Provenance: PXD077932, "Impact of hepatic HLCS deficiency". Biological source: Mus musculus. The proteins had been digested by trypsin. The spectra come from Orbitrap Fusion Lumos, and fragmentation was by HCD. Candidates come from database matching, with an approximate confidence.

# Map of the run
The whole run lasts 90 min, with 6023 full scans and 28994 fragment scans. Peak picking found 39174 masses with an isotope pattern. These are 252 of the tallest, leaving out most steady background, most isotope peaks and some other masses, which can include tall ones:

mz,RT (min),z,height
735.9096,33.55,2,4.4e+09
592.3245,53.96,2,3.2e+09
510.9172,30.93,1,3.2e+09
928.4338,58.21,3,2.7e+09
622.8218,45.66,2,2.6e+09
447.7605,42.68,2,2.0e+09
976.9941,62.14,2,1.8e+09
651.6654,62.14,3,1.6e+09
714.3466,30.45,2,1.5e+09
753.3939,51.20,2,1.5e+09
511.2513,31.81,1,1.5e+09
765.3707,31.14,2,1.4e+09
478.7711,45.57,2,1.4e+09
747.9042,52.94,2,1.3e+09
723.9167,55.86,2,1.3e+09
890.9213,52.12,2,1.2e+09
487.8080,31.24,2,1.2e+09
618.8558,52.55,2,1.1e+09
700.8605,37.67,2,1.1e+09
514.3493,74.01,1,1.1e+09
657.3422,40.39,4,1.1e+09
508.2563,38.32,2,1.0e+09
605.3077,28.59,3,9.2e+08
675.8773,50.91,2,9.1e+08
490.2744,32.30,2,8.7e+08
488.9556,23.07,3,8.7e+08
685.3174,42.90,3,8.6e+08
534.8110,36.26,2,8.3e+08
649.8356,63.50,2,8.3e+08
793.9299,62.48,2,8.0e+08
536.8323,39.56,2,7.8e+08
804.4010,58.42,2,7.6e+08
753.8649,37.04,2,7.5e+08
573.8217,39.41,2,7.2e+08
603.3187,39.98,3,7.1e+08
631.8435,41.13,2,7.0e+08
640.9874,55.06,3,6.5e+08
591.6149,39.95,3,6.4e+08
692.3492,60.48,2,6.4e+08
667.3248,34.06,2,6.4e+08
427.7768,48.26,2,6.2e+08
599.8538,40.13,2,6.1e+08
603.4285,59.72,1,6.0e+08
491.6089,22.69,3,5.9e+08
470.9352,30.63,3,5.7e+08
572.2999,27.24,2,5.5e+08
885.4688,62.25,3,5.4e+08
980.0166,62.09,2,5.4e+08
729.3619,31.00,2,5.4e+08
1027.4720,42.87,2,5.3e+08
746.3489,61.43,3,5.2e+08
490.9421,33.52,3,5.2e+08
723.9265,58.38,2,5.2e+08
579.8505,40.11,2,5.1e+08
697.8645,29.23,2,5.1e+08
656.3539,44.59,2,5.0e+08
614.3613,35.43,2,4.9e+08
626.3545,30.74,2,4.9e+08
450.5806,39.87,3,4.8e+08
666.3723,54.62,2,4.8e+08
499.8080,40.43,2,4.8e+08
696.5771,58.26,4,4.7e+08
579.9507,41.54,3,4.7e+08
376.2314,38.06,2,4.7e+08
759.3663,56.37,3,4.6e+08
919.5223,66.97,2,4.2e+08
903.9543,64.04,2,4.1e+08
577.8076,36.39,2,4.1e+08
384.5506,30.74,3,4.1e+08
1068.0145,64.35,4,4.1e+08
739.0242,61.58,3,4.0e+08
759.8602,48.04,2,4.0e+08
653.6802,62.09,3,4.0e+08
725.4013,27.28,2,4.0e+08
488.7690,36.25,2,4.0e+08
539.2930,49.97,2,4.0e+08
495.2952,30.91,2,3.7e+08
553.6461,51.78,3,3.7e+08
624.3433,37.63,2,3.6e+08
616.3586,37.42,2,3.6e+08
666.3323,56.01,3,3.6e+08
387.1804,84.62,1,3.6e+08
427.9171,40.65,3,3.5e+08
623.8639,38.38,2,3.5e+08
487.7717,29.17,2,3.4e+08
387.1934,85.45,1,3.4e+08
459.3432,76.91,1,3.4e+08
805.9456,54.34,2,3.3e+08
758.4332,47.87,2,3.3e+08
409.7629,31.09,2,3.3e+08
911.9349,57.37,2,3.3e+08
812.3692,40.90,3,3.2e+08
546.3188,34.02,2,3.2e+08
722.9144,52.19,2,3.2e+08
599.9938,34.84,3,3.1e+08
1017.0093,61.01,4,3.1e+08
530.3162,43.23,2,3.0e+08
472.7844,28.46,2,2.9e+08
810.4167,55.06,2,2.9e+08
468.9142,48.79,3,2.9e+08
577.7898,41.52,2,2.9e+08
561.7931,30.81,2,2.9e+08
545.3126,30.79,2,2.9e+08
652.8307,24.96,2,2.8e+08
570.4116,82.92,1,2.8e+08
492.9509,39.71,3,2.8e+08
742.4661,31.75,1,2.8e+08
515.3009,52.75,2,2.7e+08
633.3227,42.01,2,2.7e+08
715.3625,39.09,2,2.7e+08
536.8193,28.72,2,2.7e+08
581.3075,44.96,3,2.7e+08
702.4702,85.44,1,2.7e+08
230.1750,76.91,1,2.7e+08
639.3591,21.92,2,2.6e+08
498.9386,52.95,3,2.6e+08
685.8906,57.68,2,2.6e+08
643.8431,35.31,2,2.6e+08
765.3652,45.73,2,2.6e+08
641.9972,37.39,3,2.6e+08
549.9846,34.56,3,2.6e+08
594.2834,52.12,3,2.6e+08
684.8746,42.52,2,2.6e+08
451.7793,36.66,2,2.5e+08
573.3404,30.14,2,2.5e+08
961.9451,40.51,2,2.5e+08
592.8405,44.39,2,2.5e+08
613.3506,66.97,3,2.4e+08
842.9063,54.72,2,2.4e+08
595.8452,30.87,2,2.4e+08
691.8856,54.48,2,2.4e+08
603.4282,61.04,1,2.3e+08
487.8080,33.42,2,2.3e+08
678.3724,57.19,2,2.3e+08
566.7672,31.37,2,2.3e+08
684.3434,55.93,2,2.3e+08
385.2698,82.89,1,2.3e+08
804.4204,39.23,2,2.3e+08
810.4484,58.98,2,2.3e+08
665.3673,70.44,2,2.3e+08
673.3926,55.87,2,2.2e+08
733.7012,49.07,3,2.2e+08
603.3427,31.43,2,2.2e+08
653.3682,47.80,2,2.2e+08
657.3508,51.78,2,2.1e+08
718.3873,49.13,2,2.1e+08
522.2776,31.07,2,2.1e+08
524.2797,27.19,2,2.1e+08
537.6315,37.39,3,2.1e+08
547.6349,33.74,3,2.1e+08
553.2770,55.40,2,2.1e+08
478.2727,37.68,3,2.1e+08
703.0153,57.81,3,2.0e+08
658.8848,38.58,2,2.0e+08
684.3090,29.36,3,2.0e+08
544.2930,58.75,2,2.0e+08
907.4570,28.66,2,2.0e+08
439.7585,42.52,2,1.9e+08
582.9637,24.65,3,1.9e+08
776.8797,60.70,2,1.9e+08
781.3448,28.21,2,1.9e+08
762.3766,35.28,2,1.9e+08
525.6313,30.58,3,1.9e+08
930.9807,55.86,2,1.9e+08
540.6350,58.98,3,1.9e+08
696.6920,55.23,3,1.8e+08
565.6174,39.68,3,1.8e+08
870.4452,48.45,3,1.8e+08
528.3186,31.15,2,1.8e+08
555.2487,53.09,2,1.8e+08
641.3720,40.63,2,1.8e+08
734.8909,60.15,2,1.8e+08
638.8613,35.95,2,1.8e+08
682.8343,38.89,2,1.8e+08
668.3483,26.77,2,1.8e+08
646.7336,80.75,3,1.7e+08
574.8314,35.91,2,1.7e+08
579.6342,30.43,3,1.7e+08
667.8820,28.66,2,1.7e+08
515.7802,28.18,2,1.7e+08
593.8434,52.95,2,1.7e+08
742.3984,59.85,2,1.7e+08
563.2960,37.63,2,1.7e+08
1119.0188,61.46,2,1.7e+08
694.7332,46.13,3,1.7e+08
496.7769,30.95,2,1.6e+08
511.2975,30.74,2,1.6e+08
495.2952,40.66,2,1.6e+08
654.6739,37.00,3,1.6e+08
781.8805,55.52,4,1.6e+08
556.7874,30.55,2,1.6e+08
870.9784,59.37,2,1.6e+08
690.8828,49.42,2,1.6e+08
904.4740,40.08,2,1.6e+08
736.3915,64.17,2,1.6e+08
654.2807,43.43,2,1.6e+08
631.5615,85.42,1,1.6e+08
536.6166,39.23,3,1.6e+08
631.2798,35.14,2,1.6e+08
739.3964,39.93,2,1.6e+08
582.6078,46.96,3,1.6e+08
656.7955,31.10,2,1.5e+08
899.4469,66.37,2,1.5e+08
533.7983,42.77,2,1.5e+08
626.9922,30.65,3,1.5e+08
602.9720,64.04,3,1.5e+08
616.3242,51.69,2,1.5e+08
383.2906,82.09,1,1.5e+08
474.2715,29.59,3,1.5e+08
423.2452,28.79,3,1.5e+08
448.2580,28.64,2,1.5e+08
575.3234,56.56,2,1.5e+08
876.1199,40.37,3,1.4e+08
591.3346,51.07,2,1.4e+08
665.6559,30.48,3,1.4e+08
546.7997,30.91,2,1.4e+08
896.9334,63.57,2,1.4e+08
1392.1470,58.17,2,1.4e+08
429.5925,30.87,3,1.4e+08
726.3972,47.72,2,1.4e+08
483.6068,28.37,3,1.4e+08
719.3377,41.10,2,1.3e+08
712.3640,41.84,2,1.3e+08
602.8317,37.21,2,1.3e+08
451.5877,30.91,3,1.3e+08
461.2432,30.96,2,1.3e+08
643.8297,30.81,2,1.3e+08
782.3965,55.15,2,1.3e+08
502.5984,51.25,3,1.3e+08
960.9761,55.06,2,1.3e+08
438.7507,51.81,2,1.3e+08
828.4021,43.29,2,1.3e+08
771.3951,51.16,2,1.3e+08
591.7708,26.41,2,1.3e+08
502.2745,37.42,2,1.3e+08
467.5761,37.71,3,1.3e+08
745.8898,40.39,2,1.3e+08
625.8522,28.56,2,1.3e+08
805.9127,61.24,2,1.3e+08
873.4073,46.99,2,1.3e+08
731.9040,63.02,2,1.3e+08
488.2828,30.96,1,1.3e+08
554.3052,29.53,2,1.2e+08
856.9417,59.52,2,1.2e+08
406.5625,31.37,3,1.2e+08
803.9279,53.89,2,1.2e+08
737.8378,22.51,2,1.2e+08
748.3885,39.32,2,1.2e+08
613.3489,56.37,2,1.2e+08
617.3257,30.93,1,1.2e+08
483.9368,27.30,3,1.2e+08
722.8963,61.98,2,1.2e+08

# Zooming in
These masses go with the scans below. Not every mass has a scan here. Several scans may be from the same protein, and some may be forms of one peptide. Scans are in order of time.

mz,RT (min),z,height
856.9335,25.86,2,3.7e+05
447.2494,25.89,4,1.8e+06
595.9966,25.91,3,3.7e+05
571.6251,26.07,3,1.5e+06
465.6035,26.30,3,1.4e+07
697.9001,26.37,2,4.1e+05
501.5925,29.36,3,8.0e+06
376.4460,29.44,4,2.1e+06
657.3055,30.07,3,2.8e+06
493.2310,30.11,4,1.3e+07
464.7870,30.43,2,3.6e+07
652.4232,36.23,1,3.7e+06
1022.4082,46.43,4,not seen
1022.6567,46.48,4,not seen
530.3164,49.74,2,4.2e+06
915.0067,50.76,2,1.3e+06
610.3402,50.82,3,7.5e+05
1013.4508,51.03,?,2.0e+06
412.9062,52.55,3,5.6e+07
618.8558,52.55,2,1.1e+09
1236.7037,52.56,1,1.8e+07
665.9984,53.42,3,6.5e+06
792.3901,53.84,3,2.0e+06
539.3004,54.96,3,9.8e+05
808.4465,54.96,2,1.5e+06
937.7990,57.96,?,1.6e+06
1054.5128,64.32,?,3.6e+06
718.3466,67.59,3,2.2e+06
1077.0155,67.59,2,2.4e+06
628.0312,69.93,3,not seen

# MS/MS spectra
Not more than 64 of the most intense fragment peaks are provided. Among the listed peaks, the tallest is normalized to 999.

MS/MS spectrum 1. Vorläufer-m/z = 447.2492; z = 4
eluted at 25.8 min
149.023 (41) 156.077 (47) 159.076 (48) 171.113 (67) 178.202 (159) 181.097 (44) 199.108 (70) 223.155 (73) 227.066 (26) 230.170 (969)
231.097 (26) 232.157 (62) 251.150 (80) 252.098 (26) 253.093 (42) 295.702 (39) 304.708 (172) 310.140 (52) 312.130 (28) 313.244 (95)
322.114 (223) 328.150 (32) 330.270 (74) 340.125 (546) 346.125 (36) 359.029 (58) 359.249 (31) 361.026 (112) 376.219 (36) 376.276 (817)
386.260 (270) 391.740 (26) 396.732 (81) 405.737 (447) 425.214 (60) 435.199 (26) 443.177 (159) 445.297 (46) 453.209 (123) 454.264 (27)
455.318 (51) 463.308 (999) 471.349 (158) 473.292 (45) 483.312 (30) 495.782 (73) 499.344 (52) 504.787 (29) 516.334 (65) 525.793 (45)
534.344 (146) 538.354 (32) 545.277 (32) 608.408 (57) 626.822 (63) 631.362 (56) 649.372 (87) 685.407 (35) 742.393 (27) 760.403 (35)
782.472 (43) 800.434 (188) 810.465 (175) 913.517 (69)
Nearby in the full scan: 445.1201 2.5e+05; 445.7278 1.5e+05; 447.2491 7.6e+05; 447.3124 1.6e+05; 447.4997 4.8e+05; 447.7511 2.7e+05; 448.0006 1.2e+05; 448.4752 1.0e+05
Fragment ions:
y1 +K[TMT6plex]	376.276
y2 +S	463.308
y2^2	232.157
y3 +A	534.344
y4 +D	649.372
b3 +SDH	340.125
b4 +L	453.209
b5 +K[TMT6plex]	810.465
b5^2	405.737
b6^2 +P	454.264
b7^2 +T	504.787
b9^2 +ED	626.822
y1-17	359.249
y2-18	445.297
y2-18^2	223.155
y3-18	516.334
y4-18	631.362
y5-18	760.403
b3-18	322.114
b4-18	435.199
b5-18^2	396.732
b7-18^2	495.782
a3	312.130
a4	425.214
a5	782.472
internal AS	159.076
internal PT-28	171.113
internal PT-18	181.097
internal PT	199.108
internal TE	231.097
internal HL	251.150
internal DH	253.093
internal PTE-18	310.140
internal PTE	328.150
internal TED	346.125
internal PTED	443.177
internal K[TMT6plex]P	455.318
internal LK[TMT6plex]	471.349
internal HLK[TMT6plex]	608.408
internal K[TMT6plex]PTE	685.407
cleaved tag	230.170
Interpretation: SDHLK[TMT6plex]PTEDASK[TMT6plex]
Estimated probability: 99%
Source protein: Testis-expressed protein 2 (Tex2, Q6ZPJ0)

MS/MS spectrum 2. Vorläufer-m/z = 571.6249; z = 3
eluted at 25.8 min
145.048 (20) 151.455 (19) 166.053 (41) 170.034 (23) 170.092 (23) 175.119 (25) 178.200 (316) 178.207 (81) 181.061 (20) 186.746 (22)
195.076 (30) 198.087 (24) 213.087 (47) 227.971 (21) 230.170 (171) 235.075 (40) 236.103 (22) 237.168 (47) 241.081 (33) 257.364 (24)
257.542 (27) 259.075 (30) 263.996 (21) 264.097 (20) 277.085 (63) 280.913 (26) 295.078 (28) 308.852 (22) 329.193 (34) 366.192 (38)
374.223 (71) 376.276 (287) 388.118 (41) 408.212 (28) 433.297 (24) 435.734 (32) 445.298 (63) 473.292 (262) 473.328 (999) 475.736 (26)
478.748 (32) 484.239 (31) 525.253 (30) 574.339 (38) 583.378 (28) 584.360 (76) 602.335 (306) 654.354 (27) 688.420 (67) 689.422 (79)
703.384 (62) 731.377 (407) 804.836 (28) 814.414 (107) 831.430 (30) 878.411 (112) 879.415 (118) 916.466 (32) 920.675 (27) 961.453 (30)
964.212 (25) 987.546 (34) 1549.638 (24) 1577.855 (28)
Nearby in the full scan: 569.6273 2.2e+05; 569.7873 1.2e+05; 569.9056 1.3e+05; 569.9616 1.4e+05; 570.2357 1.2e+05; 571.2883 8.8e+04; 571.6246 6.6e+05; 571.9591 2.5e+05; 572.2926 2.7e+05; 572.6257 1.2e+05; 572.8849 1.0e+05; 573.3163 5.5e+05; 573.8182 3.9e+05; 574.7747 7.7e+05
Fragment ions:
y1 +K[TMT6plex]	376.276
y2 +P	473.328
y2^2	237.168
y4 +SQ	688.420
b2 +[TMT6plex]-GS	374.223
b3 +V	473.292
b4 +E	602.335
b5 +E	731.377
b6 +M[Oxidation]	878.411
y3-18	583.378
y3-17	584.360
b6-64	814.414
b7-64	961.453
a3	445.298
a4	574.339
a5	703.384
internal M[Oxidation]S	235.075
internal EM[Oxidation]-18	259.075
internal EM[Oxidation]	277.085
internal M[Oxidation]M[Oxidation]	295.078
cleaved tag	230.170
b6 isotope	879.415
Interpretation: [TMT6plex]-GSVEEM[Oxidation]M[Oxidation]SQPK[TMT6plex]
Estimated probability: 99%
Source protein: Testis-expressed protein 2 (Tex2, Q6ZPJ0)

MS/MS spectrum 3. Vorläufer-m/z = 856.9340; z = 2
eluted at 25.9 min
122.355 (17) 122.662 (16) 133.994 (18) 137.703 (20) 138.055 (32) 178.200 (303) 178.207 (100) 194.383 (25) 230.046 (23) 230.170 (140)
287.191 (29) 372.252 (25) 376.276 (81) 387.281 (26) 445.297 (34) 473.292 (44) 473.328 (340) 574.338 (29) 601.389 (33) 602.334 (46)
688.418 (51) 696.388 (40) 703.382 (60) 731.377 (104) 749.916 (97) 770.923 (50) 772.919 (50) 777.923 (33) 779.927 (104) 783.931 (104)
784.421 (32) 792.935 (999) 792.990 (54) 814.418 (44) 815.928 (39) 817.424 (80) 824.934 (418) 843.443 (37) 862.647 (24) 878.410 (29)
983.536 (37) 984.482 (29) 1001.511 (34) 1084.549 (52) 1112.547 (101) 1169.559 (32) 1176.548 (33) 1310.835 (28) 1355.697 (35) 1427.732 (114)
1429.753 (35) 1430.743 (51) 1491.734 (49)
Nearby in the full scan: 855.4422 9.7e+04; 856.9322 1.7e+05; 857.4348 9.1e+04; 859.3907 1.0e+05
The same neutral mass as scan 2, in a different charge state and at about the same time. Shared peaks include that scan's b3, b4, b5, b6, y1, y2 and y4.
Fragment ions:
y1 +K[TMT6plex]	376.276
y2 +P	473.328
y3 +Q	601.389
y4 +S	688.418
b1 +[TMT6plex]-G	287.191
b3 +SV	473.292
b4 +E	602.334
b5 +E	731.377
b6 +M[Oxidation]	878.410
b6-64	814.418
a3	445.297
a4	574.338
a5	703.382
prec-64^2	824.934
cleaved tag	230.170
Interpretation: [TMT6plex]-GSVEEM[Oxidation]M[Oxidation]SQPK[TMT6plex]
Estimated probability: 99%
Source protein: Testis-expressed protein 2 (Tex2, Q6ZPJ0)

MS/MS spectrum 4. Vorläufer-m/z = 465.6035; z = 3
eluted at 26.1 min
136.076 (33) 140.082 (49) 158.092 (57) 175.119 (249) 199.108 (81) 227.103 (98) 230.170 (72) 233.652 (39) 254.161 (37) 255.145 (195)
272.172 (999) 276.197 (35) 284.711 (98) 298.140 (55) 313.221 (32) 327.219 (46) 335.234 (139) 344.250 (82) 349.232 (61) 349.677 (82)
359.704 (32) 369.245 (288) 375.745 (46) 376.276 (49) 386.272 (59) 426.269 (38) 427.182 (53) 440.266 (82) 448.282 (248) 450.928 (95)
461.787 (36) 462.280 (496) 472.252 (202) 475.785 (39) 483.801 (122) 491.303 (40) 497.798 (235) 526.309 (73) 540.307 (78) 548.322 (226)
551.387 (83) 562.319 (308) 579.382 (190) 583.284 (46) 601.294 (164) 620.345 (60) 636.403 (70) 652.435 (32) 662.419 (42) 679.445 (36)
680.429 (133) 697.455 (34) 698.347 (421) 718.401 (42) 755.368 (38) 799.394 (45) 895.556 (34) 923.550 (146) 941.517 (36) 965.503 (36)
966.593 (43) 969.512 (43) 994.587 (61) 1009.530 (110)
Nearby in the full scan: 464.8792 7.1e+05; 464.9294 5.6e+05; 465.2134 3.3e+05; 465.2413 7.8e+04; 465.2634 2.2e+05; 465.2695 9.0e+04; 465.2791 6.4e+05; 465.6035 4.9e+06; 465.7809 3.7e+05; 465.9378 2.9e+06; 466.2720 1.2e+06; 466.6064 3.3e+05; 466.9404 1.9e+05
Fragment ions:
y1 +R	175.119
y2 +P	272.172
y4 +AE	472.252
y5 +E	601.294
y6 +P	698.347
y6^2	349.677
y7 +T	799.394
y9 +PL	1009.530
b1 +[TMT6plex]-R	386.272
b4 +PLT	697.455
b4^2	349.232
b6 +PE	923.550
b6^2	462.280
b7 +A	994.587
b7^2	497.798
b8^2 +E	562.319
y1-17	158.092
y2-18	254.161
y2-17	255.145
y5-18	583.284
b2-17^2	233.652
b3-17	579.382
b4-18	679.445
b4-17	680.429
a6	895.556
a7	966.593
internal TP	199.108
internal PE	227.103
internal PEA	298.140
internal PEAE	427.182
cleaved tag	230.170
Interpretation: [TMT6plex]-RPLTPEAEPR
Estimated probability: 99%
Source protein: Steryl-sulfatase (Sts, P50427)

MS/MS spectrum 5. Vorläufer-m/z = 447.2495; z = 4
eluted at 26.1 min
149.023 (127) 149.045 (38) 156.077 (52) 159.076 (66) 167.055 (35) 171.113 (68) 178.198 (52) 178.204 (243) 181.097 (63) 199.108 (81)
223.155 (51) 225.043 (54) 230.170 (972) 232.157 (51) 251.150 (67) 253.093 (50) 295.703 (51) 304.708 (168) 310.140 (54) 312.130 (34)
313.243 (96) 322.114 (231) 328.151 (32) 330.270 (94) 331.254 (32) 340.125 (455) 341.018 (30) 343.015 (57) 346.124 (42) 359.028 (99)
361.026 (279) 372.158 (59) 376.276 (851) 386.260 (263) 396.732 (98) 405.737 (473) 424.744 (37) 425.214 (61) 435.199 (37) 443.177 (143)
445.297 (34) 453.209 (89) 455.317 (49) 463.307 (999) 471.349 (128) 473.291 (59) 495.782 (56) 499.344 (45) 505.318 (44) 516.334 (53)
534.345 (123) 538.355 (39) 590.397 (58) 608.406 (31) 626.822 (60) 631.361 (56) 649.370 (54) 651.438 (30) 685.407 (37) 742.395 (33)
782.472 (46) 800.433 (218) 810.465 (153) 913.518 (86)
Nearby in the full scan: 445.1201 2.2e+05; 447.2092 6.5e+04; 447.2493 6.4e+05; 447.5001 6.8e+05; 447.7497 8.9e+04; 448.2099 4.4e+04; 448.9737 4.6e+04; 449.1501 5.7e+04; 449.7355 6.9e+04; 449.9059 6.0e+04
Same precursor as scan 1 and at about the same time. Shared peaks include scan 1's b5, b5^2, b9^2, y1, y2, y2^2, y3 and y4.
Fragment ions:
y1 +K[TMT6plex]	376.276
y2 +S	463.307
y2^2	232.157
y3 +A	534.345
y4 +D	649.370
b3 +SDH	340.125
b4 +L	453.209
b5 +K[TMT6plex]	810.465
b5^2	405.737
b9^2	626.822
y2-18	445.297
y2-18^2	223.155
y3-18	516.334
y4-18	631.361
b3-18	322.114
b4-18	435.199
b5-18^2	396.732
b7-18^2	495.782
a3	312.130
a4	425.214
a5	782.472
internal AS	159.076
internal PT-28	171.113
internal PT-18	181.097
internal PT	199.108
internal HL	251.150
internal DH	253.093
internal PTE-18	310.140
internal PTE	328.151
internal TED	346.124
internal PTED	443.177
internal K[TMT6plex]P	455.317
internal LK[TMT6plex]	471.349
internal HLK[TMT6plex]	608.406
internal K[TMT6plex]PTE	685.407
cleaved tag	230.170
Interpretation: SDHLK[TMT6plex]PTEDASK[TMT6plex]
Estimated probability: 99%
Source protein: Testis-expressed protein 2 (Tex2, Q6ZPJ0)

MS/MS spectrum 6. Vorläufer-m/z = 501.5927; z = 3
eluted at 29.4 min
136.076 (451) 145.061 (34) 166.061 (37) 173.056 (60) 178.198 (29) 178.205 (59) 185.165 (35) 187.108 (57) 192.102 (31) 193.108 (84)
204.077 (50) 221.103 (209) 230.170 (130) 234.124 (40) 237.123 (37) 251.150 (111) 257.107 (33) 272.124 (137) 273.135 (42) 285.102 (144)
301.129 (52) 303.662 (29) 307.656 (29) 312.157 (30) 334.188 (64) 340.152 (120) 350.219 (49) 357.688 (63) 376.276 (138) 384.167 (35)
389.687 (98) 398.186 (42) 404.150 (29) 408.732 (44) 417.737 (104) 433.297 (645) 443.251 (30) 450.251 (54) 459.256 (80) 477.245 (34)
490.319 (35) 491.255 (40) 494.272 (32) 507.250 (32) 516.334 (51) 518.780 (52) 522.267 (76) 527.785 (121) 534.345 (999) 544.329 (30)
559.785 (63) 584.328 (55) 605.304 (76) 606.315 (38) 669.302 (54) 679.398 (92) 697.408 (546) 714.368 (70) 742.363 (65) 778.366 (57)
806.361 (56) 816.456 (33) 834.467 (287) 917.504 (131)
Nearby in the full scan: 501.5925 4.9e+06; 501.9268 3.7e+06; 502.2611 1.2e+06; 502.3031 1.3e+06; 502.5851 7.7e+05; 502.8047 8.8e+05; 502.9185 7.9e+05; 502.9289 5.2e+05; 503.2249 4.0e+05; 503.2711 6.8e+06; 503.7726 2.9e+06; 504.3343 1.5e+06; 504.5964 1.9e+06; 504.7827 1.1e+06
Fragment ions:
y1 +K[TMT6plex]	376.276
y2 +G	433.297
y3 +T	534.345
y4 +Y	697.408
y5 +H	834.467
y5^2	417.737
y6^2 +M[Oxidation]	491.255
y7^2 +H	559.785
b2 +GD	173.056
b3 +V	272.124
b5 +LH	522.267
b6 +M[Oxidation]	669.302
b7 +H	806.361
y3-18	516.334
y4-18	679.398
y5-18	816.456
y5-18^2	408.732
y6-64	917.504
y6-64^2	459.256
y7-64^2	527.785
y10-18^2	714.368
b6-64	605.304
b7-64	742.363
a2	145.061
a5	494.272
a7	778.366
internal LH	251.150
internal HM[Oxidation]-28	257.107
internal HY-28	273.135
internal HM[Oxidation]	285.102
internal HY	301.129
internal VLH	350.219
internal LHM[Oxidation]	398.186
imm(Y)	136.076
cleaved tag	230.170
Interpretation: GDVLHM[Oxidation]HYTGK[TMT6plex]
Estimated probability: 99%
Source protein: Peptidyl-prolyl cis-trans isomerase FKBP2 (Fkbp2, P45878)

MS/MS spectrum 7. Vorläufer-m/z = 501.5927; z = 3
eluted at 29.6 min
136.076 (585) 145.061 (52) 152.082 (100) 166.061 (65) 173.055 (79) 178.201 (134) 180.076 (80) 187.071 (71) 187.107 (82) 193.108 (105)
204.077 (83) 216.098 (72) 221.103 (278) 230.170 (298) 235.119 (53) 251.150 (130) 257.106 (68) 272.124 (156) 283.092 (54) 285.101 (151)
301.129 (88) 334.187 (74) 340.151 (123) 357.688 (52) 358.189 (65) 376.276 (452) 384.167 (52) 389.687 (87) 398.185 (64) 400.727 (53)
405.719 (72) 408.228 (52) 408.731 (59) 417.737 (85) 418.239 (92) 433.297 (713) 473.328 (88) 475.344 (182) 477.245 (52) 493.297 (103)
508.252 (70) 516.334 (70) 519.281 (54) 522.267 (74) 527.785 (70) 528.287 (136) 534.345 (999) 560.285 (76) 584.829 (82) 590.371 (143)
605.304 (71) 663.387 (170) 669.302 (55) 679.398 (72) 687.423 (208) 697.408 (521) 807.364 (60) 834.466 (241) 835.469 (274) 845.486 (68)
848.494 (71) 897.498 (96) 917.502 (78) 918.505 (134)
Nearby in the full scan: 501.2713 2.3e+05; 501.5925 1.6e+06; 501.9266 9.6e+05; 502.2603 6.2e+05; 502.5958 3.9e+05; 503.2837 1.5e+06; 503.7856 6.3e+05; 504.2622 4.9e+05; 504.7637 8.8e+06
Same precursor as scan 6 and at about the same time. The peaks in common include that scan's b5, b6, y1, y2, y3, y4, y5 and y5^2.
Fragment ions:
y1 +K[TMT6plex]	376.276
y2 +G	433.297
y3 +T	534.345
y4 +Y	697.408
y5 +H	834.466
y5^2	417.737
b2 +GD	173.055
b3 +V	272.124
b5 +LH	522.267
b6 +M[Oxidation]	669.302
y3-18	516.334
y4-18	679.398
y5-18^2	408.731
y6-64	917.502
b6-64	605.304
a2	145.061
internal LH	251.150
internal HM[Oxidation]-28	257.106
internal HM[Oxidation]	285.101
internal HY	301.129
internal LHM[Oxidation]	398.185
imm(Y)	136.076
cleaved tag	230.170
y5^2 isotope	418.239
Interpretation: GDVLHM[Oxidation]HYTGK[TMT6plex]
Estimated probability: 98%
Source protein: Peptidyl-prolyl cis-trans isomerase FKBP2 (Fkbp2, P45878)

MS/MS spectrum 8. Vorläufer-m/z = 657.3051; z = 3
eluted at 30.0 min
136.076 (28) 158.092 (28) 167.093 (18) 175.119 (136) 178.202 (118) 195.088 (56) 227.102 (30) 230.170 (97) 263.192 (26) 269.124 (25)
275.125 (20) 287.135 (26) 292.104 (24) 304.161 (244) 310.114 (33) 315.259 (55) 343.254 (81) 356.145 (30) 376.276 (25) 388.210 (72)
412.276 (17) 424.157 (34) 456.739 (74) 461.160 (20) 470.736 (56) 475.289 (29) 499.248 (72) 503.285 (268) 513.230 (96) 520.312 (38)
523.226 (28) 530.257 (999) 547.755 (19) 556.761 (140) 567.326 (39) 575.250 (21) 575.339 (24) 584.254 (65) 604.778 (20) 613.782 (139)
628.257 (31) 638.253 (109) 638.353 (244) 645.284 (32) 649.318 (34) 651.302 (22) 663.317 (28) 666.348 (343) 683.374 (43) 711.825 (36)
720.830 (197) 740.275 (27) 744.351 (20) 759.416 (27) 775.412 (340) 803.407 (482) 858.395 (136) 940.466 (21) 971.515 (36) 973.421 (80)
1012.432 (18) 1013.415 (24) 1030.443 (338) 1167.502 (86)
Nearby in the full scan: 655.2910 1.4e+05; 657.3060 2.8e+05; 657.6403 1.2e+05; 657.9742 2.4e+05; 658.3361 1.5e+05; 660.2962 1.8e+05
Fragment ions:
y1 +R	175.119
y2 +E	304.161
y4 +PE	530.257
y5 +D	645.284
y6 +V	744.351
y7 +N	858.395
y8 +D	973.421
y9 +G	1030.443
y10 +H	1167.502
y10^2	584.254
b1 +[TMT6plex]-I	343.254
b2 +C[Carbamidomethyl]	503.285
b3 +Y	666.348
b4 +H	803.407
b5 +H	940.466
b5^2	470.736
b6^2 +G	499.248
b7^2 +D	556.761
b8^2 +N	613.782
b9^2 +V	663.317
b10^2 +D	720.830
y1-17	158.092
y2-17	287.135
y4-17	513.230
y5-17	628.257
y9-18	1012.432
y9-17	1013.415
y10-18^2	575.250
b7-18^2	547.755
b8-18^2	604.778
b10-18^2	711.825
a1	315.259
a2	475.289
a3	638.353
a4	775.412
prec-18^3	651.302
internal HG-28	167.093
internal HG	195.088
internal PE	227.102
internal HH	275.125
internal HGD	310.114
internal PEE	356.145
internal HGDN	424.157
internal C[Carbamidomethyl]YH	461.160
imm(Y)	136.076
cleaved tag	230.170
Interpretation: [TMT6plex]-IC[Carbamidomethyl]YHHGDNVDPEER
Estimated probability: 99%
Source protein: Peroxisomal sarcosine oxidase (Pipox, Q9D826)

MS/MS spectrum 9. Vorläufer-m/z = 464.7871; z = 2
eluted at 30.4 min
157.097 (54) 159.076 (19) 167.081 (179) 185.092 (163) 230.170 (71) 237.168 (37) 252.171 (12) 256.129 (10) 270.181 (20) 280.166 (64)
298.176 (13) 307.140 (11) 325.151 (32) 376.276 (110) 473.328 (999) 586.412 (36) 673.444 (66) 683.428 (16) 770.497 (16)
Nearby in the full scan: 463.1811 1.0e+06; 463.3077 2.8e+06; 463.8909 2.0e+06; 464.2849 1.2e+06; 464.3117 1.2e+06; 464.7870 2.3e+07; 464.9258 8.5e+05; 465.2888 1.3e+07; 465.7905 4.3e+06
Fragment ions:
y1 +K[TMT6plex]	376.276
y2 +P	473.328
y3 +I	586.412
y4 +S	673.444
y5 +P	770.497
b2 +SA	159.076
b3 +P	256.129
b4-18	325.151
internal PS-28	157.097
internal PS-18	167.081
internal PS	185.092
internal PSI-18	280.166
internal PSI	298.176
cleaved tag	230.170
Interpretation: SAPSIPK[TMT6plex]
Estimated probability: 99%
Source protein: Malate dehydrogenase, cytoplasmic (Mdh1, P14152)

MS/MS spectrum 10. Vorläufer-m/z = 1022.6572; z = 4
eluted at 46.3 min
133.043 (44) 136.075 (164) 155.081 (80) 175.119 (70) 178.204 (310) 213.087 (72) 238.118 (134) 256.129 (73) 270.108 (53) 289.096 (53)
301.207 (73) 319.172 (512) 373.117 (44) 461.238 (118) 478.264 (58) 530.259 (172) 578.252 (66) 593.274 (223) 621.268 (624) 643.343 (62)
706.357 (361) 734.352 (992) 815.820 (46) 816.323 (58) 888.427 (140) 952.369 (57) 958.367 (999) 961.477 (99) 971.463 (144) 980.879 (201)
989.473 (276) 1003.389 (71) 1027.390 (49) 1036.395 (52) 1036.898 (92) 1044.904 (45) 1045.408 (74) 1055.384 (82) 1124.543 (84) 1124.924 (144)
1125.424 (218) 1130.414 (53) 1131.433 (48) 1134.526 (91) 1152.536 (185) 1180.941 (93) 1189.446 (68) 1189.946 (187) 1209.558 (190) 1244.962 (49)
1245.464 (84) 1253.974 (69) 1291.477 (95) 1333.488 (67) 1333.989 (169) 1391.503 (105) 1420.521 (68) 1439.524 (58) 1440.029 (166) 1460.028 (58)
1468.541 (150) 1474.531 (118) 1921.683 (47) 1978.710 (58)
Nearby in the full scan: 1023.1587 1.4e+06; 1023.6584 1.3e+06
Fragment ions:
y1 +R	175.119
y3 +GS	319.172
y6 +SGD	578.252
y9 +GYC[Carbamidomethyl]	958.367
y11 +GN[Deamidated]	1130.414
y14 +PC[Carbamidomethyl]S	1474.531
y15^2 +R	815.820
y18^2 +GSE	952.369
y19^2 +G	980.879
y20^2 +Q	1044.904
y21^2 +C[Carbamidomethyl]	1124.924
y22^2 +E	1189.446
y24^2 +C[Carbamidomethyl]Q	1333.488
y26^2 +PD	1439.524
b1 +[TMT6plex]-A	301.207
b2 +C[Carbamidomethyl]	461.238
b3 +C[Carbamidomethyl]	621.268
b4 +L	734.352
b6 +PG	888.427
b7 +T	989.473
b8 +Y	1152.536
b9 +G	1209.558
y10-18	1055.384
y20-17^2	1036.395
y22-17^2	1180.941
y23-17^2	1244.962
b7-18	971.463
b8-18	1134.526
a3	593.274
a4	706.357
a7	961.477
a8	1124.543
internal PG	155.081
internal PD	213.087
internal PGT-18	238.118
internal PGT	256.129
internal GPD	270.108
internal C[Carbamidomethyl]Q	289.096
internal PDC[Carbamidomethyl]	373.117
imm(C(cam))	133.043
imm(Y)	136.075
y15^2 isotope	816.323
y20-17^2 isotope	1036.898
y20^2 isotope	1045.408
y21^2 isotope	1125.424
y22^2 isotope	1189.946
y23-17^2 isotope	1245.464
y24^2 isotope	1333.989
y26^2 isotope	1440.029
Interpretation: [TMT6plex]-AC[Carbamidomethyl]C[Carbamidomethyl]LPGTYGPDC[Carbamidomethyl]QEC[Carbamidomethyl]QGGSERPC[Carbamidomethyl]SGN[Deamidated]GYC[Carbamidomethyl]SGDGSR with an M+1 precursor
Estimated probability: 90%
Source protein: Protein disulfide isomerase Creld2 (Creld2, Q9CYA0)

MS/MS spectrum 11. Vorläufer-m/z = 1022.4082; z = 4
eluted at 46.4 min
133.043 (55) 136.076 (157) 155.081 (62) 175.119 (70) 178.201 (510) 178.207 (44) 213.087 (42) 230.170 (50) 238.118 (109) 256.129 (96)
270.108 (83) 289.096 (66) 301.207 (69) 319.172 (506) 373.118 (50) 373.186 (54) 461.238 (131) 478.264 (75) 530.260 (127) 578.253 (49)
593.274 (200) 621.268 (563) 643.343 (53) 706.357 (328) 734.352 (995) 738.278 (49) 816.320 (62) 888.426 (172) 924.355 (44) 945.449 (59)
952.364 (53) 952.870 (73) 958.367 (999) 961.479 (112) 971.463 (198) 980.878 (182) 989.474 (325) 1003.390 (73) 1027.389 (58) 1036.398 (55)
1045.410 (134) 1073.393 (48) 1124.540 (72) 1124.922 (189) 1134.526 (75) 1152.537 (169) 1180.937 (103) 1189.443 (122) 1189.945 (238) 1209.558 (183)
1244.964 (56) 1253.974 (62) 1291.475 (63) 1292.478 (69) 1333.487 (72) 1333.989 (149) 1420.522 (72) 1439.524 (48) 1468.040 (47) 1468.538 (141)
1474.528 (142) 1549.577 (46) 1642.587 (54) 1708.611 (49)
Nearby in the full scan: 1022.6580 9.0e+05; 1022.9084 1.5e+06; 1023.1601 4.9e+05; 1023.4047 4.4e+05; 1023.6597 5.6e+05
Fragment ions:
y1 +R	175.119
y3 +GS	319.172
y6 +SGD	578.253
y7 +C[Carbamidomethyl]	738.278
y9 +GY	958.367
y10 +N[Deamidated]	1073.393
y14	1474.528
y18^2	952.364
y19^2 +G	980.878
y21^2 +C[Carbamidomethyl]Q	1124.922
y22^2 +E	1189.443
y24^2 +C[Carbamidomethyl]Q	1333.487
y26^2 +PD	1439.524
y27^2 +G	1468.040
y28^2 +Y	1549.577
b1 +[TMT6plex]-A	301.207
b2 +C[Carbamidomethyl]	461.238
b3 +C[Carbamidomethyl]	621.268
b4 +L	734.352
b6 +PG	888.426
b7 +T	989.474
b8 +Y	1152.537
b9 +G	1209.558
y20-17^2	1036.398
y22-17^2	1180.937
y23-17^2	1244.964
b7-18	971.463
b8-18	1134.526
a3	593.274
a4	706.357
a7	961.479
a8	1124.540
internal PG	155.081
internal PD	213.087
internal PGT-18	238.118
internal PGT	256.129
internal GPD	270.108
internal C[Carbamidomethyl]Q	289.096
internal PDC[Carbamidomethyl]	373.118
imm(C(cam))	133.043
imm(Y)	136.076
cleaved tag	230.170
y18^2 isotope	952.870
y22^2 isotope	1189.945
y24^2 isotope	1333.989
y27^2 isotope	1468.538
Interpretation: [TMT6plex]-AC[Carbamidomethyl]C[Carbamidomethyl]LPGTYGPDC[Carbamidomethyl]QEC[Carbamidomethyl]QGGSERPC[Carbamidomethyl]SGN[Deamidated]GYC[Carbamidomethyl]SGDGSR
Estimated probability: 99%
Source protein: Protein disulfide isomerase Creld2 (Creld2, Q9CYA0)

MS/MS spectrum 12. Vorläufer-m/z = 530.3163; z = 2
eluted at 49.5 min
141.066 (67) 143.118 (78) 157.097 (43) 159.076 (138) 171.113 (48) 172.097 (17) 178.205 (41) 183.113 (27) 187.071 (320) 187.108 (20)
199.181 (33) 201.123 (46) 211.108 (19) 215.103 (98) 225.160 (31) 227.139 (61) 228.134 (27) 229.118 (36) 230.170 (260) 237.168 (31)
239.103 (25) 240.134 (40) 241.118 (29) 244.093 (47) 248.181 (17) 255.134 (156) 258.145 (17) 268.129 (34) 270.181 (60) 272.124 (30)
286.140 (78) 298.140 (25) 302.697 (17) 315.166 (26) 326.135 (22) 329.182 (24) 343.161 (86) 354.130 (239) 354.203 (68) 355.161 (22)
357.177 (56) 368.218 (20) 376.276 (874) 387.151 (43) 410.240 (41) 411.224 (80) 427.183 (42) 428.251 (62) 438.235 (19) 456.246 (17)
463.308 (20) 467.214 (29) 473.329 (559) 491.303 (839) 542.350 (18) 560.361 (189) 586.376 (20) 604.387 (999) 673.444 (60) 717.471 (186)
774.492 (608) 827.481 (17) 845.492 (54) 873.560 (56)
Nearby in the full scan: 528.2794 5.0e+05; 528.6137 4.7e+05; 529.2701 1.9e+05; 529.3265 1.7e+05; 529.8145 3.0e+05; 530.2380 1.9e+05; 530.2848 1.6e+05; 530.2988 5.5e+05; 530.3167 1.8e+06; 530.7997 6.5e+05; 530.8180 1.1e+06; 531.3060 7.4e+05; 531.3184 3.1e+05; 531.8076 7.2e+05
Fragment ions:
y1 +K[TMT6plex]	376.276
y2 +D	491.303
y3 +L	604.387
y4 +L	717.471
y5 +G	774.492
y6 +V	873.560
b2 +GE	187.071
b3 +V	286.140
b4 +G	343.161
b5 +L	456.246
y3-18	586.376
b3-18	268.129
b5-18	438.235
a2	159.076
a3	258.145
a4	315.166
a5	428.251
internal GL-28	143.118
internal VG	157.097
internal GL	171.113
internal EV-28	201.123
internal EV-18	211.108
internal EV	229.118
internal VGL	270.181
cleaved tag	230.170
Interpretation: GEVGLLDK[TMT6plex]
Estimated probability: 99%
Source protein: Peroxisomal sarcosine oxidase (Pipox, Q9D826)

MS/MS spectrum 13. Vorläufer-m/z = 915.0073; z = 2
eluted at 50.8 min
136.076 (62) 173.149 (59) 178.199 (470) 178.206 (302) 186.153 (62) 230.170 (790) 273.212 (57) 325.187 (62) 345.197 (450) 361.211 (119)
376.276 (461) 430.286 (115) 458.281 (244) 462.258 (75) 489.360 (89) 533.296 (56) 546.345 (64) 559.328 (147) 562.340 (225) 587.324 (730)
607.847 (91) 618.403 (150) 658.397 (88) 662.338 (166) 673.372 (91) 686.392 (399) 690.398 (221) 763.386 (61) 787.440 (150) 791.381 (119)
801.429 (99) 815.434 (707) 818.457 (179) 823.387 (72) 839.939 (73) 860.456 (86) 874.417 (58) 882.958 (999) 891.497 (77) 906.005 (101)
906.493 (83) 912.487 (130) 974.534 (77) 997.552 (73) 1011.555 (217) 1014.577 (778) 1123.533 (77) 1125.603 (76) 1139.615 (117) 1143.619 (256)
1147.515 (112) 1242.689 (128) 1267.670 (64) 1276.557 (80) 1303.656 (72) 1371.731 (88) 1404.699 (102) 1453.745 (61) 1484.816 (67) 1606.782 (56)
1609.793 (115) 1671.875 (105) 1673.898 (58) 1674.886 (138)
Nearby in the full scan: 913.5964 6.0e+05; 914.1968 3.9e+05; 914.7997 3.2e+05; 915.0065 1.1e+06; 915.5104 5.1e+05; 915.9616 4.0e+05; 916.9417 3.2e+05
Fragment ions:
y1 +K[TMT6plex]	376.276
y3 +GE	562.340
y4 +Q	690.398
y5 +Q	818.457
y7 +PV	1014.577
y8 +E	1143.619
y9 +V	1242.689
y10 +E	1371.731
y11 +I	1484.816
b1 +[TMT6plex]-D	345.197
b2 +I	458.281
b3 +E	587.324
b4 +V	686.392
b5 +E	815.434
b6 +P	912.487
b7 +V	1011.555
b8 +Q	1139.615
b9 +Q	1267.670
b11 +GE	1453.745
y4-17	673.372
y5-17	801.429
y7-17	997.552
y8-18	1125.603
a2	430.286
a3	559.328
a4	658.397
a5	787.440
prec-18^2	906.005
prec-17^2	906.493
internal PVQ	325.187
cleaved tag	230.170
Interpretation: [TMT6plex]-DIEVEPVQQGEK[TMT6plex]
Estimated probability: 99%
Source protein: Rho-associated protein kinase 1 (Rock1, P70335)

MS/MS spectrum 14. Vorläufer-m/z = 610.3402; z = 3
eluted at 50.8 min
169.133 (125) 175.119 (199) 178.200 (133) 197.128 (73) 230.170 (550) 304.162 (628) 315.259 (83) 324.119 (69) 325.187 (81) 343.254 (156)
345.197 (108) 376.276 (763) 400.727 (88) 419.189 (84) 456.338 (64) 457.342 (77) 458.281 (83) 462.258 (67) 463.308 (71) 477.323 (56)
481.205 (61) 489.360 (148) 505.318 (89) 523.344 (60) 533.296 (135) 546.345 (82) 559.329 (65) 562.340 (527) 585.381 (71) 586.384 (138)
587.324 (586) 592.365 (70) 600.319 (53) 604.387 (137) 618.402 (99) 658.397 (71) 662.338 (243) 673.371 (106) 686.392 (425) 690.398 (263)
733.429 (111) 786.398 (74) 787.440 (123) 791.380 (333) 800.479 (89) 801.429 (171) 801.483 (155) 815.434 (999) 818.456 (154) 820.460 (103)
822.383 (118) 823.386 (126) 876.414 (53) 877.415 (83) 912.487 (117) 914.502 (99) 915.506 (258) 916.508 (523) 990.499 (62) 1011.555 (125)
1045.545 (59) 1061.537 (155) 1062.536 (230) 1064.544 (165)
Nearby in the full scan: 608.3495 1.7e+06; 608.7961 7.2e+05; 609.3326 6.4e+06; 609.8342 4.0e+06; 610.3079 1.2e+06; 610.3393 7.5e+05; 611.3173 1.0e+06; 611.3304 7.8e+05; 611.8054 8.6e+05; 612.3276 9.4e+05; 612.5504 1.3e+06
Same neutral mass as scan 13, in a different charge state and at about the same time. Recurring here: scan 13's b4, b5, b6, b7, y1, y3, y4 and y5.
Fragment ions:
y1 +K[TMT6plex]	376.276
y2 +E	505.318
y3 +G	562.340
y4 +Q	690.398
y5 +Q	818.456
b1 +[TMT6plex]-D	345.197
b2 +I	458.281
b3 +E	587.324
b4 +V	686.392
b5 +E	815.434
b6 +P	912.487
b7 +V	1011.555
y4-17	673.371
y5-17	801.429
y5-18^2	400.727
a3	559.329
a4	658.397
a5	787.440
internal PV-28	169.133
internal PV	197.128
internal PVQ	325.187
cleaved tag	230.170
Interpretation: [TMT6plex]-DIEVEPVQQGEK[TMT6plex]
Estimated probability: 99%
Source protein: Rho-associated protein kinase 1 (Rock1, P70335)

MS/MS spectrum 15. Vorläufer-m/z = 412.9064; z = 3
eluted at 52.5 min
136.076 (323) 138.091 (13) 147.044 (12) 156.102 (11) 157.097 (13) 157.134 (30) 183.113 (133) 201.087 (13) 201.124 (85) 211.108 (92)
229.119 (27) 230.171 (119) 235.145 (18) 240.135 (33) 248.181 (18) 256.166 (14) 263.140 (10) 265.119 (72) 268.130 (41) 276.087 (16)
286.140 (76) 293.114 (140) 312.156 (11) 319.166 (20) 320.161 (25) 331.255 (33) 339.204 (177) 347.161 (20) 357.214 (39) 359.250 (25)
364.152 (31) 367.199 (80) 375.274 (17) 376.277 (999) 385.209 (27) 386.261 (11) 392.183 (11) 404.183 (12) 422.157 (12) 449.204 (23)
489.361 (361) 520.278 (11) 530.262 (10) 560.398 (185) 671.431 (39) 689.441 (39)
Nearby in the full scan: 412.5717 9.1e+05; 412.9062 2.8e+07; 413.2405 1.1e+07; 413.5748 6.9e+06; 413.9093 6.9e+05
Fragment ions:
y1 +K[TMT6plex]	376.277
y2 +L	489.361
y3 +A	560.398
y4 +E	689.441
b2 +EV	229.119
b3 +G	286.140
b4 +V	385.209
y1-17	359.250
y4-18	671.431
b2-18	211.108
b3-18	268.130
b4-18	367.199
b5-18	530.262
a2	201.124
a4	357.214
internal VG	157.097
internal EA	201.087
internal VY-28	235.145
internal VGV	256.166
internal VY	263.140
internal YE-28	265.119
internal YE	293.114
internal GVY	320.161
internal YEA	364.152
internal VYE	392.183
internal GVYE	449.204
imm(Y)	136.076
cleaved tag	230.171
Interpretation: EVGVYEALK[TMT6plex]
Estimated probability: 99%
Source protein: Malate dehydrogenase, cytoplasmic (Mdh1, P14152)

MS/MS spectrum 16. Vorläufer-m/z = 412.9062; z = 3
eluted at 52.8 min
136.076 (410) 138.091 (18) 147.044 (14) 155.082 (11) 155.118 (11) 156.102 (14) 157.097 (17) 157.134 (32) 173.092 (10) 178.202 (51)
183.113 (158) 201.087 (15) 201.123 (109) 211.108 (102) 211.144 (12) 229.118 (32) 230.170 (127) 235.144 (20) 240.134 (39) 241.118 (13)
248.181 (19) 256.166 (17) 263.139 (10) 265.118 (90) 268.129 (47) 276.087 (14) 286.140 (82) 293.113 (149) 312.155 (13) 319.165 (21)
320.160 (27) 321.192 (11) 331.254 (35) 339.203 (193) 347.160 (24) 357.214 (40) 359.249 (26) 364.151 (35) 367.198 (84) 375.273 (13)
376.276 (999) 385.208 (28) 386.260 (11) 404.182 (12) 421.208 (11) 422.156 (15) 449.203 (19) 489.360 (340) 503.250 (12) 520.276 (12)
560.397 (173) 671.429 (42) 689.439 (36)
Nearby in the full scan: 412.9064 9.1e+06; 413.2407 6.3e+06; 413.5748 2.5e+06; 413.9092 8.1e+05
Same precursor as scan 15 and at about the same time. The peaks in common include scan 15's b2, b3, b4, y1, y2, y3 and y4.
Fragment ions:
y1 +K[TMT6plex]	376.276
y2 +L	489.360
y3 +A	560.397
y4 +E	689.439
b2 +EV	229.118
b3 +G	286.140
b4 +V	385.208
y1-17	359.249
y4-18	671.429
b2-18	211.108
b3-18	268.129
b4-18	367.198
a2	201.123
a4	357.214
internal VG	157.097
internal EA-28	173.092
internal EA	201.087
internal VY-28	235.144
internal VGV	256.166
internal VY	263.139
internal YE-28	265.118
internal YE	293.113
internal GVY	320.160
internal YEA	364.151
internal GVYE	449.203
imm(Y)	136.076
cleaved tag	230.170
Interpretation: EVGVYEALK[TMT6plex]
Estimated probability: 99%
Source protein: Malate dehydrogenase, cytoplasmic (Mdh1, P14152)

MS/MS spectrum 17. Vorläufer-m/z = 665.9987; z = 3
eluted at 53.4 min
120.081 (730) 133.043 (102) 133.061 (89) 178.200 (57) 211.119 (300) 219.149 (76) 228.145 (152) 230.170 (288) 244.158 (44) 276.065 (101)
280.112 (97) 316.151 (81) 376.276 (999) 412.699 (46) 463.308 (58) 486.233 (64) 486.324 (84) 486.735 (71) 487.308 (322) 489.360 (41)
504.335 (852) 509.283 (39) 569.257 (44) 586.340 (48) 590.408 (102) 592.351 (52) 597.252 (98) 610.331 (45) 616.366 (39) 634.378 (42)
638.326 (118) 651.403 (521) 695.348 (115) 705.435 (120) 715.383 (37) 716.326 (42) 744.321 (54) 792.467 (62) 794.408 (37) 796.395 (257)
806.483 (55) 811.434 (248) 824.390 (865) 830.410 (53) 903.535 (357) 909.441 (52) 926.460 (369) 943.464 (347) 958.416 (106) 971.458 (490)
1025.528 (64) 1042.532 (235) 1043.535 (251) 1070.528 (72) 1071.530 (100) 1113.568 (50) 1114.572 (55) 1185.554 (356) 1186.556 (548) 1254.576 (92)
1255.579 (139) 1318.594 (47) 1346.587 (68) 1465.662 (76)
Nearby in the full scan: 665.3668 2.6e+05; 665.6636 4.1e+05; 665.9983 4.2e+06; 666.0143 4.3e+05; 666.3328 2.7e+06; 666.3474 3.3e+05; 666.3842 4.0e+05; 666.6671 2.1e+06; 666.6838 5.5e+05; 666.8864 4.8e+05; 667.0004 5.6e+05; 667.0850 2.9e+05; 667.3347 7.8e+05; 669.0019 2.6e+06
Fragment ions:
y1 +K[TMT6plex]	376.276
y2 +Q	504.335
y3 +F	651.403
y4 +C[Carbamidomethyl]	811.434
y5 +D	926.460
y6 +V	1025.528
b2 +AR	228.145
b5 +PPS	509.283
b6 +E	638.326
b7 +G	695.348
b8 +E	824.390
b8^2	412.699
b9 +F	971.458
b9^2	486.233
b10 +V	1070.528
b11 +D	1185.554
y2-18	486.324
y2-17	487.308
y2-17^2	244.158
y3-17	634.378
y4-17	794.408
y5-17	909.441
b2-17	211.119
a6	610.331
a8	796.395
a9	943.464
a10	1042.532
internal DC[Carbamidomethyl]	276.065
internal PPSEGE	597.252
imm(F)	120.081
imm(C(cam))	133.043
cleaved tag	230.170
b9^2 isotope	486.735
a10 isotope	1043.535
Interpretation: ARPPSEGEFVDC[Carbamidomethyl]FQK[TMT6plex]
Estimated probability: 99%
Source protein: Epidermal growth factor receptor kinase substrate 8-like protein 2 (Eps8l2, Q99K30)

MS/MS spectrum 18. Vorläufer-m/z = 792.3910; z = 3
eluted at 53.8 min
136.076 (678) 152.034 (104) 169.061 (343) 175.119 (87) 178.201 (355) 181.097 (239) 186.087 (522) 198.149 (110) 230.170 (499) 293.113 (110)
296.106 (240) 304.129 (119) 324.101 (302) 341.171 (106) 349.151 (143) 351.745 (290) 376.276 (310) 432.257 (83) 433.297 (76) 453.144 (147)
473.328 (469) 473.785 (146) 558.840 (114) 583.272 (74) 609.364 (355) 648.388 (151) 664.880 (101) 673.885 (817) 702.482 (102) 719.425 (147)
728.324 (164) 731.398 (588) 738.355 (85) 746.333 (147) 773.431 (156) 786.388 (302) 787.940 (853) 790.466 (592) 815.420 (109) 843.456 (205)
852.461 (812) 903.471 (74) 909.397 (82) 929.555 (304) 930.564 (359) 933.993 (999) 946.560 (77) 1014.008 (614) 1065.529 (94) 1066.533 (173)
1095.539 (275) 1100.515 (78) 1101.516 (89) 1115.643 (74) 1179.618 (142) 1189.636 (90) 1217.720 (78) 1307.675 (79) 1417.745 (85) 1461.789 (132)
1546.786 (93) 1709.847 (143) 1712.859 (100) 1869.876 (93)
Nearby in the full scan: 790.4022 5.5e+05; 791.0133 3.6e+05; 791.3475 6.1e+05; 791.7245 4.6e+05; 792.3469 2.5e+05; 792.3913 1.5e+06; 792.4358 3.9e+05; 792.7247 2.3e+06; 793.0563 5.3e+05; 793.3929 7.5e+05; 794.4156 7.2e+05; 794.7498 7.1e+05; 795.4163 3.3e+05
Fragment ions:
y1 +K[TMT6plex]	376.276
y2 +P	473.328
y5 +PGY	790.466
y6 +R	946.560
y6^2	473.785
y8^2 +AV	558.840
y9 +T	1217.720
y9^2	609.364
y10^2 +E	673.885
y11 +D	1461.789
y11^2	731.398
y12^2 +L	787.940
y13^2 +E	852.461
y14^2 +Y	933.993
y15^2 +C[Carbamidomethyl]	1014.008
y16^2 +Y	1095.539
b2 +GQ	186.087
b3 +Y	349.151
y10-18^2	664.880
y13-18^2	843.456
b2-17	169.061
prec-18^3	786.388
internal YE	293.113
internal YC[Carbamidomethyl]-28	296.106
internal YC[Carbamidomethyl]	324.101
internal C[Carbamidomethyl]YE	453.144
imm(Y)	136.076
cleaved tag	230.170
Interpretation: GQYC[Carbamidomethyl]YELDETAVRPGYPK[TMT6plex]
Estimated probability: 99%
Source protein: Vitronectin (Vtn, P29788)

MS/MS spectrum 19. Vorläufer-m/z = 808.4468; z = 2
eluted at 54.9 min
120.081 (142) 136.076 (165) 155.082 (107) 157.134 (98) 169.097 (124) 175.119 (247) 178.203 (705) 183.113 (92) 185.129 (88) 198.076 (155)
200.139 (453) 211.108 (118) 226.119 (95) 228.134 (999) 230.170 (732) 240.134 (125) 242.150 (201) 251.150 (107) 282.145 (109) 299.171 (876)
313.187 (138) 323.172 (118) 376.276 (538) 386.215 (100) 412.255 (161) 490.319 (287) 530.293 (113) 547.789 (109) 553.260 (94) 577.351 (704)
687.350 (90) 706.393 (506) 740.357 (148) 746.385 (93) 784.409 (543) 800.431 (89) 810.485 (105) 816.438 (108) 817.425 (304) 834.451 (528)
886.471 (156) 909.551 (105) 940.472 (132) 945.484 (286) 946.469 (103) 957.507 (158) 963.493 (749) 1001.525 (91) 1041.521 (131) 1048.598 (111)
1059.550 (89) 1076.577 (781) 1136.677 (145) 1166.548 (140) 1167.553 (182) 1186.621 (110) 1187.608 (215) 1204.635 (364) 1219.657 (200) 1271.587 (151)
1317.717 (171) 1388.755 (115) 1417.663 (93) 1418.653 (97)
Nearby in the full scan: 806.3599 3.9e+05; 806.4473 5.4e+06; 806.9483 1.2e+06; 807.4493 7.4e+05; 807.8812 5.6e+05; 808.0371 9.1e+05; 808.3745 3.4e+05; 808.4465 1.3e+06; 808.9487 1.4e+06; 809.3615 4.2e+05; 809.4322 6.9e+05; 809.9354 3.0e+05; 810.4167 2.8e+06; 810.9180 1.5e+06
Fragment ions:
y1 +K[TMT6plex]	376.276
y2 +N	490.319
y3 +S	577.351
y4 +E	706.393
y5 +Q	834.451
y6 +E	963.493
y7 +L	1076.577
y8 +Q	1204.635
y9 +L	1317.717
y10 +A	1388.755
b2 +NL	228.134
b3 +A	299.171
b4 +L	412.255
y5-18	816.438
y5-17	817.425
y6-18	945.484
y6-17	946.469
y7-17	1059.550
y8-18	1186.621
y8-17	1187.608
b2-17	211.108
b3-17	282.145
a2	200.139
internal LA-28	157.134
internal LA	185.129
internal LQ	242.150
internal ALQ	313.187
cleaved tag	230.170
Interpretation: NLALQLEQESNK[TMT6plex]
Estimated probability: 99%
Source protein: Rho-associated protein kinase 1 (Rock1, P70335)

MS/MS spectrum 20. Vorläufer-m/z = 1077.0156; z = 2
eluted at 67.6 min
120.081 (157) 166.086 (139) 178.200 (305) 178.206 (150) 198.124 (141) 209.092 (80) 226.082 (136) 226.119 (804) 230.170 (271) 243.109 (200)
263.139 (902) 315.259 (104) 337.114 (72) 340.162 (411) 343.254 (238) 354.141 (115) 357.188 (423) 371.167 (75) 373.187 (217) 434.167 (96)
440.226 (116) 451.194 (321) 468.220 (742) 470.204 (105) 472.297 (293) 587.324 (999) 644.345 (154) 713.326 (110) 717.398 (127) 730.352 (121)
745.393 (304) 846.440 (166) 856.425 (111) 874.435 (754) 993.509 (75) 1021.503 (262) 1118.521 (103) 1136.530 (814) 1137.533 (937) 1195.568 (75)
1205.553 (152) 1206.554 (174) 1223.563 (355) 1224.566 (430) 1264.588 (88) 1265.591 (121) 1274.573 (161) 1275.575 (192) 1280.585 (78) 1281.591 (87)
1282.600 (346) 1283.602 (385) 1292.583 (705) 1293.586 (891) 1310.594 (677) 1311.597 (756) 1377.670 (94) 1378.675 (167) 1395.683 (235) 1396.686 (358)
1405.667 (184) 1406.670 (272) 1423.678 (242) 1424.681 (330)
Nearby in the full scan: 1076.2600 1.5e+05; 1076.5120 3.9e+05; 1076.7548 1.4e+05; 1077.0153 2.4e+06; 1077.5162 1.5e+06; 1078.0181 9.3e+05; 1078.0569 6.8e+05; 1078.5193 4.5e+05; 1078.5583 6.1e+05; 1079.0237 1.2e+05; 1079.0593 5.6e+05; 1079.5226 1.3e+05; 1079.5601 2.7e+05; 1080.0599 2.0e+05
Fragment ions:
y1 +F	166.086
y2 +P	263.139
y6	730.352
b1 +[TMT6plex]-L	343.254
b2 +E	472.297
b3 +D	587.324
b4 +G	644.345
b5 +T	745.393
b6 +E	874.435
b7 +F	1021.503
b8 +D	1136.530
b9 +S	1223.563
b10 +S	1310.594
b11 +L	1423.678
y3-18	373.187
y6-17	713.326
b6-18	856.425
b8-18	1118.521
b9-18	1205.553
b10-18	1292.583
b11-18	1405.667
a1	315.259
a5	717.398
a6	846.440
a7	993.509
a9	1195.568
a10	1282.600
a11	1395.683
internal PQ-28	198.124
internal PQ	226.119
internal QN	243.109
internal PQN	340.162
internal QNQ	371.167
internal PQNQ	468.220
imm(F)	120.081
cleaved tag	230.170
b8 isotope	1137.533
b9-18 isotope	1206.554
b9 isotope	1224.566
a10 isotope	1283.602
b10-18 isotope	1293.586
b10 isotope	1311.597
a11 isotope	1396.686
b11-18 isotope	1406.670
b11 isotope	1424.681
Interpretation: [TMT6plex]-LEDGTEFDSSLPQNQPF
Estimated probability: 99%
Source protein: Peptidyl-prolyl cis-trans isomerase FKBP2 (Fkbp2, P45878)

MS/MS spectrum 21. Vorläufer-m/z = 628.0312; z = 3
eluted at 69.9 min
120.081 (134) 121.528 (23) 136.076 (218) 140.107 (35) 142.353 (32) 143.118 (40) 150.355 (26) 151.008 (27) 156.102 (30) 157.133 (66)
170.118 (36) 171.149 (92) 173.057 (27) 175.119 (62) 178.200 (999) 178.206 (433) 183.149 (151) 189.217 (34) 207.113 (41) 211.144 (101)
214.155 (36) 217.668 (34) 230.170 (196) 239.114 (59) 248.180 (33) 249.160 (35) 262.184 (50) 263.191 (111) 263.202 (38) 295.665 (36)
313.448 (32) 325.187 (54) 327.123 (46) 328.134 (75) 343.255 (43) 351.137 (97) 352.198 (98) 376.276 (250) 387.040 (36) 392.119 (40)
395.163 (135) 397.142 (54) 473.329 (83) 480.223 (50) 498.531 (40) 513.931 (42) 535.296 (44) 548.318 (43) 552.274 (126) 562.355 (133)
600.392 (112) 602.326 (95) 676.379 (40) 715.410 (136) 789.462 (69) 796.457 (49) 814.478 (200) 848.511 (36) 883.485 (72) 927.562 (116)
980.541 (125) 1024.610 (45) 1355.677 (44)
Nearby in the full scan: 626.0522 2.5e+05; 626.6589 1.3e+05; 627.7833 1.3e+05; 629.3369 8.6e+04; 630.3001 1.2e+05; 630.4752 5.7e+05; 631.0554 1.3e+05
Fragment ions:
y1 +K[TMT6plex]	376.276
y2 +W	562.355
y4 +SF	796.457
y5 +S	883.485
y6 +P	980.541
b2 +TH	239.114
b3 +L	352.198
b5 +PV	548.318
b6 +Q	676.379
b7 +L	789.462
imm(F)	120.081
cleaved tag	230.170
Interpretation: THLPVQLLPSSFWK[TMT6plex]
Estimated probability: 99%
Source protein: Sulfotransferase 1 family member D1 (Sult1d1, Q3UZZ6)

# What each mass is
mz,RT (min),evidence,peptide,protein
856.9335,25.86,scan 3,[TMT6plex]-GSVEEM[Oxidation]M[Oxidation]SQPK[TMT6plex],Tex2
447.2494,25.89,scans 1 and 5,SDHLK[TMT6plex]PTEDASK[TMT6plex],Tex2
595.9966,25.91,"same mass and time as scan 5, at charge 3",SDHLK[TMT6plex]PTEDASK[TMT6plex],Tex2
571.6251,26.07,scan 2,[TMT6plex]-GSVEEM[Oxidation]M[Oxidation]SQPK[TMT6plex],Tex2
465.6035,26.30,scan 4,[TMT6plex]-RPLTPEAEPR,Sts
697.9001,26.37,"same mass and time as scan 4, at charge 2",[TMT6plex]-RPLTPEAEPR,Sts
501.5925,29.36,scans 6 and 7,GDVLHM[Oxidation]HYTGK[TMT6plex],Fkbp2
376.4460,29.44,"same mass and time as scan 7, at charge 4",GDVLHM[Oxidation]HYTGK[TMT6plex],Fkbp2
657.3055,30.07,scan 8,[TMT6plex]-IC[Carbamidomethyl]YHHGDNVDPEER,Pipox
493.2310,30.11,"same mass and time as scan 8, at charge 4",[TMT6plex]-IC[Carbamidomethyl]YHHGDNVDPEER,Pipox
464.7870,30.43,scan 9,SAPSIPK[TMT6plex],Mdh1
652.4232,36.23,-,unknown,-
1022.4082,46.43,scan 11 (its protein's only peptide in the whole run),[TMT6plex]-AC[Carbamidomethyl]C[Carbamidomethyl]LPGTYGPDC[Carbamidomethyl]QEC[Carbamidomethyl]QGGSERPC[Carbamidomethyl]SGN[Deamidated]GYC[Carbamidomethyl]SGDGSR,Creld2 (rests on one peptide)
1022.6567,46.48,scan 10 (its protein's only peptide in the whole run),[TMT6plex]-AC[Carbamidomethyl]C[Carbamidomethyl]LPGTYGPDC[Carbamidomethyl]QEC[Carbamidomethyl]QGGSERPC[Carbamidomethyl]SGN[Deamidated]GYC[Carbamidomethyl]SGDGSR with an M+1 precursor,Creld2 (rests on one peptide)
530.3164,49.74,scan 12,GEVGLLDK[TMT6plex],Pipox
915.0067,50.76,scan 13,[TMT6plex]-DIEVEPVQQGEK[TMT6plex],Rock1
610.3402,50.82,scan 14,[TMT6plex]-DIEVEPVQQGEK[TMT6plex],Rock1
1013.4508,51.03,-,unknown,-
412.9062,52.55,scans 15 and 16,EVGVYEALK[TMT6plex],Mdh1
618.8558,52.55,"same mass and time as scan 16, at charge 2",EVGVYEALK[TMT6plex],Mdh1
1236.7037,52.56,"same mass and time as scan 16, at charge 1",EVGVYEALK[TMT6plex],Mdh1
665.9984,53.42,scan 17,ARPPSEGEFVDC[Carbamidomethyl]FQK[TMT6plex],Eps8l2
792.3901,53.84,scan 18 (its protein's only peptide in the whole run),GQYC[Carbamidomethyl]YELDETAVRPGYPK[TMT6plex],Vtn (rests on one peptide)
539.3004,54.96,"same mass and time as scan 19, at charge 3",NLALQLEQESNK[TMT6plex],Rock1
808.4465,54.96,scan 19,NLALQLEQESNK[TMT6plex],Rock1
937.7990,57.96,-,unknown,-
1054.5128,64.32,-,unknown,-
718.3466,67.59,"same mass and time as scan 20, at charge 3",[TMT6plex]-LEDGTEFDSSLPQNQPF,Fkbp2
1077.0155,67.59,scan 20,[TMT6plex]-LEDGTEFDSSLPQNQPF,Fkbp2
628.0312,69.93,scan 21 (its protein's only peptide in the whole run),THLPVQLLPSSFWK[TMT6plex],Sult1d1 (rests on one peptide)

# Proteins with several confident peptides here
- Scans 1, 2, 3 and 5: 2 peptides of Testis-expressed protein 2 (Tex2, Q6ZPJ0). These scans cover residues 365-376 and 751-761 of its 1128 residues.
- Scans 6, 7 and 20: 2 peptides of Peptidyl-prolyl cis-trans isomerase FKBP2 (Fkbp2, P45878). These scans cover residues 47-74 of its 140 residues.
- Scans 8 and 12: 2 peptides of Peroxisomal sarcosine oxidase (Pipox, Q9D826). These scans cover residues 137-144 and 270-283 of its 390 residues.
- Scans 9, 15 and 16: 2 peptides of Malate dehydrogenase, cytoplasmic (Mdh1, P14152). These scans cover residues 143-149 and 206-214 of its 334 residues.
- Scans 13, 14 and 19: 2 peptides of Rho-associated protein kinase 1 (Rock1, P70335). These scans cover residues 771-782 and 1209-1220 of its 1354 residues.